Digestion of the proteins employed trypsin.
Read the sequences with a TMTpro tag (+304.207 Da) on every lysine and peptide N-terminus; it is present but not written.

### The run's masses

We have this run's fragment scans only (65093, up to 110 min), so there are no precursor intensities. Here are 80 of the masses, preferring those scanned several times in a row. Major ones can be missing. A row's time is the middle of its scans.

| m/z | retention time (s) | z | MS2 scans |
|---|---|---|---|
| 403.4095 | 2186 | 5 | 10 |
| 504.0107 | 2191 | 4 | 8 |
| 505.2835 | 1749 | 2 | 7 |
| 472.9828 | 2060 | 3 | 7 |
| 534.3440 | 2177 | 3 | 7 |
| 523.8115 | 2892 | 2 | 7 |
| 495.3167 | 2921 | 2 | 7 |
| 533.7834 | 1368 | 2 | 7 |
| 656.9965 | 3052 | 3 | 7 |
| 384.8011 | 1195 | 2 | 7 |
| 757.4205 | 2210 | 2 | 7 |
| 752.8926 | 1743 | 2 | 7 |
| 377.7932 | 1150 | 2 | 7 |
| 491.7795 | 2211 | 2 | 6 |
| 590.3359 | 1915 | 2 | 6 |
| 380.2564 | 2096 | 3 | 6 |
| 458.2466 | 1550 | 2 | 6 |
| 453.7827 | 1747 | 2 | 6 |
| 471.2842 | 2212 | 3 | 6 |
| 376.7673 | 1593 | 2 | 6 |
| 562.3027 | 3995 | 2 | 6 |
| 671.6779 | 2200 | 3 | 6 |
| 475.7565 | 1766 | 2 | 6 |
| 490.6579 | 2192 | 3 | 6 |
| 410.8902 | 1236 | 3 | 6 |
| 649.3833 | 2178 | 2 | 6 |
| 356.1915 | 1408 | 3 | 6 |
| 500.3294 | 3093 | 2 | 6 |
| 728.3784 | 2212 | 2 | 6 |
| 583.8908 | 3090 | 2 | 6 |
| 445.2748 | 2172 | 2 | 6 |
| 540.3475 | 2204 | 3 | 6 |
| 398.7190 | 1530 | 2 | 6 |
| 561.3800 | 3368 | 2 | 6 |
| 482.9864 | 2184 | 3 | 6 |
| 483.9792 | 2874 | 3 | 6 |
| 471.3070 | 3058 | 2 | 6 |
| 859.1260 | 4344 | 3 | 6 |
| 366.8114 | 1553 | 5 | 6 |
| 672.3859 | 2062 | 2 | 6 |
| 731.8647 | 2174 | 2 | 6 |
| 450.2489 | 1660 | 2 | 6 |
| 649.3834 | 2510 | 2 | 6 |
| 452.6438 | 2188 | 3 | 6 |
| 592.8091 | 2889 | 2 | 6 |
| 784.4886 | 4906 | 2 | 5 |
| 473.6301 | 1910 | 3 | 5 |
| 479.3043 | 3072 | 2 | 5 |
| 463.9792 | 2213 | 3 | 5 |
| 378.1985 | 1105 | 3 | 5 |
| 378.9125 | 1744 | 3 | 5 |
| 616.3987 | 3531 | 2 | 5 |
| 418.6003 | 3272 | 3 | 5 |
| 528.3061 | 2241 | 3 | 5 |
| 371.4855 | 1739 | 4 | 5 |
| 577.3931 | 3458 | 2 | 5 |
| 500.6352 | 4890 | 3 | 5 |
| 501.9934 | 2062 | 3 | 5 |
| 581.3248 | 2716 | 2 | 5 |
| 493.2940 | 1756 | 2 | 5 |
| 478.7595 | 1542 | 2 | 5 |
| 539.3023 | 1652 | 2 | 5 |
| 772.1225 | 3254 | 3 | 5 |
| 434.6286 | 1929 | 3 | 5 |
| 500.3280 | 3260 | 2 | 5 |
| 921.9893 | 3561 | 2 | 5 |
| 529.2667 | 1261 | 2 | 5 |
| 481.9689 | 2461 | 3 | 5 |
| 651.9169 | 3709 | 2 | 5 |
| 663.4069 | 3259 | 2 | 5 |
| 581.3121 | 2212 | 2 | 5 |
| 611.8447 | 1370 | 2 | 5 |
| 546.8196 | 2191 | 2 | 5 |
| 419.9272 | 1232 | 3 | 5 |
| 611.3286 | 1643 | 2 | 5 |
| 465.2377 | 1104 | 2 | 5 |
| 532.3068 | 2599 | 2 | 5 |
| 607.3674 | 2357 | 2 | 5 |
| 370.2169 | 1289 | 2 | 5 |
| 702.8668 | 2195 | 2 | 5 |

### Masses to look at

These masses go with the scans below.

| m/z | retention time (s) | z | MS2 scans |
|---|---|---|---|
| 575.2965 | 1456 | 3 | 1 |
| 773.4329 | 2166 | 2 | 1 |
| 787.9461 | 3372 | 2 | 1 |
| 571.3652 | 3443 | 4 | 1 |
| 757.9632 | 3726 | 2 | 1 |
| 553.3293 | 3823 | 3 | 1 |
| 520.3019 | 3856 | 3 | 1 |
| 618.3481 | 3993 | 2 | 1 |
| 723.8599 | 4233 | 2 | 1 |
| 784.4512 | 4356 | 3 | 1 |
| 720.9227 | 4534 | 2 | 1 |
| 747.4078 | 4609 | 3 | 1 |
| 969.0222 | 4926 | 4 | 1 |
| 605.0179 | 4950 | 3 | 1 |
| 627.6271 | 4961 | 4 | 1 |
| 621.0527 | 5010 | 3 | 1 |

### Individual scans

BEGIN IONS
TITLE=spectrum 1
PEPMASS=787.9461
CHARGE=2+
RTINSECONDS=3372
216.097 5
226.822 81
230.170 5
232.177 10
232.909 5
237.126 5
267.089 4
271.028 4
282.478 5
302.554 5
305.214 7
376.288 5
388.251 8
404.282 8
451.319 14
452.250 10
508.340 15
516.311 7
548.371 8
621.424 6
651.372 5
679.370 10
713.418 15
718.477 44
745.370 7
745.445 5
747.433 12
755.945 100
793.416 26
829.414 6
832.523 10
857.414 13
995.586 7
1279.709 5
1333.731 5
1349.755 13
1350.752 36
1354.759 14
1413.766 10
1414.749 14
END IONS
Candidates: {"M(+15.99)QYNPLGK": 0.99}
What each peak is:
| m/z | ion |
|---|---|
| 755.945 | precursor-CH4SO²⁺ |
| 718.477 | y4 |
| 793.416 | b4-CH4SO |
| 508.340 | y2 |
| 451.319 | y1 |
| 857.414 | b4 |
| 679.370 | b3-CH4SO |
| 832.523 | y5 |
| 452.250 | b1 |
| 305.214 | whole tag |
| 516.311 | b2-CH4SO |
| 995.586 | y6 |
| 829.414 | a4 |
| 621.424 | y3 |

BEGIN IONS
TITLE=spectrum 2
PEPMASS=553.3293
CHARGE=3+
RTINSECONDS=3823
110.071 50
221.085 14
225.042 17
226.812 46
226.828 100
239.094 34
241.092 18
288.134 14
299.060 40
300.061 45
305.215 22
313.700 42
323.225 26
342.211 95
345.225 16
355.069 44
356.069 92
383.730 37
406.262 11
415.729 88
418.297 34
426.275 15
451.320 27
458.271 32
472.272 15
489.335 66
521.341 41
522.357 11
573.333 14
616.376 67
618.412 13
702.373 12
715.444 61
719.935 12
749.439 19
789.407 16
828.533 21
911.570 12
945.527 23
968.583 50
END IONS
Candidates: {"IAHGM(+15.99)IVGALISR": 0.99}
What each peak is:
| m/z | ion |
|---|---|
| 342.211 | b4²⁺ |
| 415.729 | b5²⁺ |
| 616.376 | y6 |
| 489.335 | b2 |
| 715.444 | y7 |
| 110.071 | H immonium |
| 968.583 | y10-CH4SO |
| 313.700 | b3²⁺ |
| 418.297 | b1 |
| 305.215 | whole tag |
| 828.533 | y8 |
| 472.272 | b6²⁺ |
| 911.570 | y9-CH4SO |

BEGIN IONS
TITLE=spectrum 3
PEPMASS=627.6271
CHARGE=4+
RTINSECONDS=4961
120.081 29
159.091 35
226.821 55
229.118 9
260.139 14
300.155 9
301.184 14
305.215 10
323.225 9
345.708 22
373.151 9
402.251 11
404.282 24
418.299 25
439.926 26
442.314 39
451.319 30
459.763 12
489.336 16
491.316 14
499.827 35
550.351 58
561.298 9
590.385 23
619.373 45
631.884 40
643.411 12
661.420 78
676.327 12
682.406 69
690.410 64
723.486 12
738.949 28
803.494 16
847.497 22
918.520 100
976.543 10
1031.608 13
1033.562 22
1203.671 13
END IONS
Candidates: {"VSQALDILTYTN(+0.98)KK": 0.99}
What each peak is:
| m/z | ion |
|---|---|
| 918.520 | b6 |
| 682.406 | y6²⁺ |
| 690.410 | b4 |
| 550.351 | y4²⁺ |
| 619.373 | b3 |
| 631.884 | y5²⁺ |
| 442.314 | y2²⁺ |
| 499.827 | y3²⁺ |
| 451.319 | y1 |
| 738.949 | y7²⁺ |
| 404.282 | b1 |
| 803.494 | b5 |
| 491.316 | b2 |
| 1031.608 | b7 |
| 305.215 | whole tag |
| 229.118 | internal-LD |
| 300.155 | internal-ALD |

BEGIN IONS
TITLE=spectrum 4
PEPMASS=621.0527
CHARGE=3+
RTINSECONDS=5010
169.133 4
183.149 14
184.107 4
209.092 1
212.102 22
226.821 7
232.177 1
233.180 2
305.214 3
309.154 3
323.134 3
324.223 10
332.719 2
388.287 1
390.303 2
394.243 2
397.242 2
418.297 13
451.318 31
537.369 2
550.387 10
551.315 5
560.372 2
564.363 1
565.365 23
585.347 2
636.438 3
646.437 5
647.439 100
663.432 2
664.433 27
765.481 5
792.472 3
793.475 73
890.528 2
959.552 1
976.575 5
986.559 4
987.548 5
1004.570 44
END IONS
Candidates: {"LFVEPNPIPVK": 0.99}
What each peak is:
| m/z | ion |
|---|---|
| 647.439 | y3 |
| 793.475 | b4 |
| 1004.570 | b6 |
| 451.318 | y1 |
| 664.433 | b3 |
| 565.365 | b2 |
| 212.102 | internal-PN |
| 418.297 | b1 |
| 324.223 | y3²⁺ |
| 550.387 | y2 |
| 765.481 | a4 |
| 987.548 | b6-NH3 |
| 976.575 | a6 |
| 184.107 | internal-PN-CO |
| 986.559 | b6-H2O |
| 305.214 | whole tag |
| 636.438 | a3 |
| 309.154 | internal-PNP |
| 390.303 | a1 |
| 537.369 | a2 |
| 890.528 | b5 |

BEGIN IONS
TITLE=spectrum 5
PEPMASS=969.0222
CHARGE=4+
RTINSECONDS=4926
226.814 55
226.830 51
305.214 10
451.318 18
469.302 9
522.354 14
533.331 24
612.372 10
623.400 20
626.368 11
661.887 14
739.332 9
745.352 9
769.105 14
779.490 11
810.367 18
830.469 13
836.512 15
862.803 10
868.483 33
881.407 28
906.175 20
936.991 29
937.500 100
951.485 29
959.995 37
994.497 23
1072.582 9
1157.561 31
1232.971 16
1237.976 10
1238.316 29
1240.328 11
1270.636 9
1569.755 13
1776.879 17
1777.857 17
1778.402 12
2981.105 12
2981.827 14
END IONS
Candidates: {"KAEQWATGLKYDANNIYLAANYGETR": 0.90}
What each peak is:
| m/z | ion |
|---|---|
| 868.483 | b15³⁺ |
| 1157.561 | y10 |
| 881.407 | y8 |
| 533.331 | b4²⁺ |
| 994.497 | y9 |
| 906.175 | b16³⁺ |
| 810.367 | y7 |
| 661.887 | b6²⁺ |
| 830.469 | b14³⁺ |
| 1569.755 | y14 |
| 626.368 | b5²⁺ |
| 305.214 | whole tag |
| 739.332 | y6 |
| 1270.636 | y11 |
| 469.302 | b3²⁺ |

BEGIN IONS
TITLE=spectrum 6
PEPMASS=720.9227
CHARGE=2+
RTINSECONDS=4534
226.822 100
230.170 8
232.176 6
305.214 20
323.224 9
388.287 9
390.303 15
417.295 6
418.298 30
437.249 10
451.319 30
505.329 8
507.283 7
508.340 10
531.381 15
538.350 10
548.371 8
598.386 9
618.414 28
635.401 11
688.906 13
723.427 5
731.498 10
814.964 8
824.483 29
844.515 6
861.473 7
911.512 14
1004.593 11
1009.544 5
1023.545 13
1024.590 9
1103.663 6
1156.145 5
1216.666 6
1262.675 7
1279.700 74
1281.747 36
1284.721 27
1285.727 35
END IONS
Candidates: {"LSLISGEVYR": 0.85, "another sequence or form": 0.15}
What each peak is:
| m/z | ion |
|---|---|
| 418.298 | b1 |
| 618.414 | b3 |
| 305.214 | whole tag |
| 390.303 | a1 |
| 1023.545 | y9 |
| 1004.593 | b7 |
| 437.249 | y3 |
| 731.498 | b4 |
| 505.329 | b2 |
| 1103.663 | b8 |

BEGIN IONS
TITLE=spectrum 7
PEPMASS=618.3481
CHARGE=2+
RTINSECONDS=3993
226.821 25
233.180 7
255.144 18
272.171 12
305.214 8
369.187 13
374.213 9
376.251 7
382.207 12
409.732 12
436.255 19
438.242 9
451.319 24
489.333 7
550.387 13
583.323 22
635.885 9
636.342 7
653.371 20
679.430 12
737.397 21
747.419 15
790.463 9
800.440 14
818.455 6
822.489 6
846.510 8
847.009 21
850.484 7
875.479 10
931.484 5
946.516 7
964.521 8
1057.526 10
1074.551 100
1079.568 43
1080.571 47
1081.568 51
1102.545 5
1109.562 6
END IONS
Candidates: {"MFPGINPR": 0.99}
What each peak is:
| m/z | ion |
|---|---|
| 583.323 | b2 |
| 737.397 | b4 |
| 653.371 | y6 |
| 436.255 | b1 |
| 255.144 | y2-NH3 |
| 800.440 | y7 |
| 369.187 | y3-NH3 |
| 382.207 | internal-PGIN |
| 272.171 | y2 |
| 964.521 | b6 |
| 305.214 | whole tag |
| 636.342 | y6-NH3 |
| 850.484 | b5 |
| 946.516 | b6-H2O |
| 822.489 | a5 |
Looks chimeric with: ALEEAGAEVEVK [z=3] - y1 451.319, b2 489.333, y2 550.387, y3 679.430, b4 747.419, b5 818.455, b6 875.479

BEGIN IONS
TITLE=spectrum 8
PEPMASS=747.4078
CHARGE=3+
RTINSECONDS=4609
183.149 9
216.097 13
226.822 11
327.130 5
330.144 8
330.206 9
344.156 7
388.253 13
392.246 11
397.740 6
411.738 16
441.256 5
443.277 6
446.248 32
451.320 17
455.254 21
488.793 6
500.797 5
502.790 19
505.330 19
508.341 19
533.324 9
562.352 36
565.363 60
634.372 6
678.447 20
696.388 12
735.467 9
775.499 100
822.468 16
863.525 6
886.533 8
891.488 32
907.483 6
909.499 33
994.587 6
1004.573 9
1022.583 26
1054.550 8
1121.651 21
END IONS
Candidates: {"LDYPNFWHQGNLK": 0.98}
What each peak is:
| m/z | ion |
|---|---|
| 678.447 | y3 |
| 505.330 | a2 |
| 451.320 | y1 |
| 696.388 | b3 |
| 735.467 | y4 |
| 533.324 | b2 |
| 1054.550 | b6 |
| 907.483 | b5 |
| 863.525 | y5 |
| 500.797 | y6²⁺ |
Looks chimeric with: SIGPYSLVSQQPLGGK [z=3] - y2 508.341, b3 562.352, y3 565.363, y5 775.499, b5 822.468, b6 909.499, b7 1022.583, b8 1121.651

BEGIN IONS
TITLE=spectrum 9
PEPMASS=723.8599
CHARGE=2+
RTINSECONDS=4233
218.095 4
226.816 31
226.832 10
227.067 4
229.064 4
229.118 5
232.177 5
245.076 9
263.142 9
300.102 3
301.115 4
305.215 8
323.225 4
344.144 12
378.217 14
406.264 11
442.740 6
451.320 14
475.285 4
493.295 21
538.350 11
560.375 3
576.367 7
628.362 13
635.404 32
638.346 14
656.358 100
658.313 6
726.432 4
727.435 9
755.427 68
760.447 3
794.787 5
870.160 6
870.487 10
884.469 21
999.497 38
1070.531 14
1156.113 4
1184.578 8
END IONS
Candidates: {"TSYVEDANML": 0.99}
What each peak is:
| m/z | ion |
|---|---|
| 656.358 | b3 |
| 755.427 | b4 |
| 999.497 | b6 |
| 884.469 | b5 |
| 493.295 | b2 |
| 1070.531 | b7 |
| 638.346 | b3-H2O |
| 628.362 | a3 |
| 344.144 | internal-VED |
| 406.264 | b1 |
| 245.076 | internal-ED |
| 263.142 | y2 |
| 727.435 | a4 |
| 1184.578 | b8 |
| 305.215 | whole tag |
| 229.118 | internal-VE |
| 475.285 | b2-H2O |
| 301.115 | internal-DAN |
| 227.067 | internal-ED-H2O |

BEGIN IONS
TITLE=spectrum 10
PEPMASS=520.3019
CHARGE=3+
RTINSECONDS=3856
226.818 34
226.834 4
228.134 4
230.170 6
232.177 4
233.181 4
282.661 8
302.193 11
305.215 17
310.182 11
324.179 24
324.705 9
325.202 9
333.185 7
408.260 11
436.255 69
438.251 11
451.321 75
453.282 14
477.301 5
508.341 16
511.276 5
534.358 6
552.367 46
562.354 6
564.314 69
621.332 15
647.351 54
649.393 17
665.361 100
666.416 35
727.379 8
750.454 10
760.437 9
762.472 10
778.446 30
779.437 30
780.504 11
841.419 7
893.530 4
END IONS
Compared with scan 1, this peptide measures about 15.99 Da lighter. Recurring here: scan 1's y1 and y2. Shifted by that mass: that scan's b1 to 436.255, b4 to 841.419.
Candidates: {"MQYNPLGK": 0.99}
What each peak is:
| m/z | ion |
|---|---|
| 451.321 | y1 |
| 564.314 | b2 |
| 436.255 | b1 |
| 305.215 | whole tag |
| 508.341 | y2 |
| 408.260 | a1 |
| 727.379 | b3 |
| 841.419 | b4 |

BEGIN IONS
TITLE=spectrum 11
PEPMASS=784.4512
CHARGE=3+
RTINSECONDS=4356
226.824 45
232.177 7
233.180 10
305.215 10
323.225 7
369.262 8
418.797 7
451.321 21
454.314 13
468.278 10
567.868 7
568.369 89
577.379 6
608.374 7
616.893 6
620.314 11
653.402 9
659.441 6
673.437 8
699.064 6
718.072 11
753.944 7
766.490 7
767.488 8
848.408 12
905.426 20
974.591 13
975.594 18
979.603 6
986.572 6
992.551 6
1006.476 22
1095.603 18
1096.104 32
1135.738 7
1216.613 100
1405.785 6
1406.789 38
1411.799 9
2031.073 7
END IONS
Candidates: {"KVALDPLTGPMPYQGR": 0.99}
What each peak is:
| m/z | ion |
|---|---|
| 1216.613 | y11 |
| 568.369 | b5²⁺ |
| 1006.476 | y9 |
| 905.426 | y8 |
| 454.314 | b3²⁺ |
| 848.408 | y7 |
| 620.314 | y5 |
| 305.215 | whole tag |
| 369.262 | b1²⁺ |
| 673.437 | b7²⁺ |
| 1135.738 | b5 |
| 418.797 | b2²⁺ |
| 616.893 | b6²⁺ |

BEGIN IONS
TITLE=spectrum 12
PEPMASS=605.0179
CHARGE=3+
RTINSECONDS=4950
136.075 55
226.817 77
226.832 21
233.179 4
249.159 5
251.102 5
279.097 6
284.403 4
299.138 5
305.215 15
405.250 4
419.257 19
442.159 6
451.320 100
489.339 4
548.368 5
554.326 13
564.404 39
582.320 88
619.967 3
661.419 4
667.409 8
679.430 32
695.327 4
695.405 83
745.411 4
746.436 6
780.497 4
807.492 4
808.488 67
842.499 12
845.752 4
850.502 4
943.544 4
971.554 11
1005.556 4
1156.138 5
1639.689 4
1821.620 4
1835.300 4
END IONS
Candidates: {"NYILYYDLK": 0.99}
What each peak is:
| m/z | ion |
|---|---|
| 451.320 | y1 |
| 582.320 | b2 |
| 695.405 | b3 |
| 808.488 | b4 |
| 136.075 | Y immonium |
| 564.404 | y2 |
| 679.430 | y3 |
| 419.257 | b1 |
| 305.215 | whole tag |
| 554.326 | a2 |
| 842.499 | y4 |
| 971.554 | b5 |
| 667.409 | a3 |
| 442.159 | internal-YYD |
| 279.097 | internal-YD |
| 251.102 | internal-YD-CO |
| 1005.556 | y5 |
| 661.419 | y3-H2O |
| 780.497 | a4 |

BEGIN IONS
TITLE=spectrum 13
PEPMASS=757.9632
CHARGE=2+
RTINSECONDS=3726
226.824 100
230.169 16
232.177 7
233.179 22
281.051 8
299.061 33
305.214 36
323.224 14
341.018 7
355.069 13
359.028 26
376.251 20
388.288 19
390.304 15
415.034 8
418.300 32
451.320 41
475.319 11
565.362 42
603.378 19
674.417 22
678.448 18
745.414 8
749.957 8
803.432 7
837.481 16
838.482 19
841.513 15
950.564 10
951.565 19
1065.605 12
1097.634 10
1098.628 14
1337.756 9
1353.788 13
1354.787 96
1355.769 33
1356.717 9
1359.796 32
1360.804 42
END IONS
Candidates: {"LGQAYLNK": 0.99}
What each peak is:
| m/z | ion |
|---|---|
| 565.362 | y2 |
| 451.320 | y1 |
| 305.214 | whole tag |
| 418.300 | b1 |
| 674.417 | b4 |
| 603.378 | b3 |
| 678.448 | y3 |
| 837.481 | b5 |
| 841.513 | y4 |
| 390.304 | a1 |
| 475.319 | b2 |
| 950.564 | b6 |
| 1097.634 | y7 |

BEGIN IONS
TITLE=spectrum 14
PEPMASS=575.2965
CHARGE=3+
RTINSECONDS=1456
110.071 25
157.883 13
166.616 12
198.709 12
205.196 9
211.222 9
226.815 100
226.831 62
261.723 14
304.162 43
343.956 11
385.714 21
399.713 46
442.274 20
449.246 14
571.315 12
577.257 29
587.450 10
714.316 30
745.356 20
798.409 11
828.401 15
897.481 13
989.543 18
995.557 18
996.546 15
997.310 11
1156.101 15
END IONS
Candidates: {"HNGGQVIHSADER": 0.99}
What each peak is:
| m/z | ion |
|---|---|
| 399.713 | b5²⁺ |
| 304.162 | y2 |
| 714.316 | y6 |
| 577.257 | y5 |
| 110.071 | H immonium |
| 442.274 | b1 |
| 449.246 | b6²⁺ |
| 897.481 | b6 |
| 798.409 | b5 |

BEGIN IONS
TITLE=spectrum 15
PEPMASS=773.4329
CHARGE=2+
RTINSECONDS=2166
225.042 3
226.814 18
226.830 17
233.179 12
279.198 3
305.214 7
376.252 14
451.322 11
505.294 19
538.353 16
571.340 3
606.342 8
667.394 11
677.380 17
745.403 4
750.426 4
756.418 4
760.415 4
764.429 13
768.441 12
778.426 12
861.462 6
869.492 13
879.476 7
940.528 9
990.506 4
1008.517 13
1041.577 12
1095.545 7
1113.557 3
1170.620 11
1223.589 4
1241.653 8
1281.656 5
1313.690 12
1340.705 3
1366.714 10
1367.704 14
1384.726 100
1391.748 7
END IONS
Candidates: {"AQ(+0.98)TATTESK": 0.99}
What each peak is:
| m/z | ion |
|---|---|
| 505.294 | b2 |
| 677.380 | b4 |
| 538.353 | y2 |
| 376.252 | b1 |
| 1008.517 | b7 |
| 764.429 | precursor-H2O²⁺ |
| 869.492 | y5 |
| 778.426 | b5 |
| 768.441 | y4 |
| 1041.577 | y7 |
| 451.322 | y1 |
| 1170.620 | y8 |
| 667.394 | y3 |
| 940.528 | y6 |
| 606.342 | b3 |
| 305.214 | whole tag |
| 879.476 | b6 |
| 1095.545 | b8 |
| 861.462 | b6-H2O |
| 990.506 | b7-H2O |
| 750.426 | y4-H2O |
| 760.415 | b5-H2O |

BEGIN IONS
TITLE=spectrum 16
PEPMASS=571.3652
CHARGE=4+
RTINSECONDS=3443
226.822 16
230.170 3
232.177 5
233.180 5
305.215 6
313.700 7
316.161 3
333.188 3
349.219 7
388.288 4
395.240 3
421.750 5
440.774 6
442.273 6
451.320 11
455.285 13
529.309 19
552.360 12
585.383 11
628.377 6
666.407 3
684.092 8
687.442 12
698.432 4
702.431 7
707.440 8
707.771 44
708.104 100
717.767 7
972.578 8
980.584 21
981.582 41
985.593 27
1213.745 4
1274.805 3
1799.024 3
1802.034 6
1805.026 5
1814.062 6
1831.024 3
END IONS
Candidates: {"GKDVTIKVPVGTR": 0.90}
What each peak is:
| m/z | ion |
|---|---|
| 529.309 | y5 |
| 455.285 | b3²⁺ |
| 687.442 | y10²⁺ |
| 552.360 | b7³⁺ |
| 585.383 | b8³⁺ |
| 305.215 | whole tag |
| 628.377 | y6 |
| 333.188 | y3 |
| 1274.805 | y9 |
| 316.161 | y3-NH3 |

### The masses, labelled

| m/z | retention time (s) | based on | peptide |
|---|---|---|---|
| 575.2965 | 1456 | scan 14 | HNGGQVIHSADER |
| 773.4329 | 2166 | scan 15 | AQ(+0.98)TATTESK |
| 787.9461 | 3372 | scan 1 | M(+15.99)QYNPLGK |
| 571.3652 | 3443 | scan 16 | GKDVTIKVPVGTR |
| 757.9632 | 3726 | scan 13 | LGQAYLNK |
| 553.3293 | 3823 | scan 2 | IAHGM(+15.99)IVGALISR |
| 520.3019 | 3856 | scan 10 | MQYNPLGK |
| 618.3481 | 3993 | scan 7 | MFPGINPR |
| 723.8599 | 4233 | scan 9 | TSYVEDANML |
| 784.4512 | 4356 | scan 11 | KVALDPLTGPMPYQGR |
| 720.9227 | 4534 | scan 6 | LSLISGEVYR |
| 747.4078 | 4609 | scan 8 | LDYPNFWHQGNLK |
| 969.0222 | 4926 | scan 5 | KAEQWATGLKYDANNIYLAANYGETR |
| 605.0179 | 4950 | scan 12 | NYILYYDLK |
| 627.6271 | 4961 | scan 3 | VSQALDILTYTN(+0.98)KK |
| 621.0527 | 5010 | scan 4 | LFVEPNPIPVK |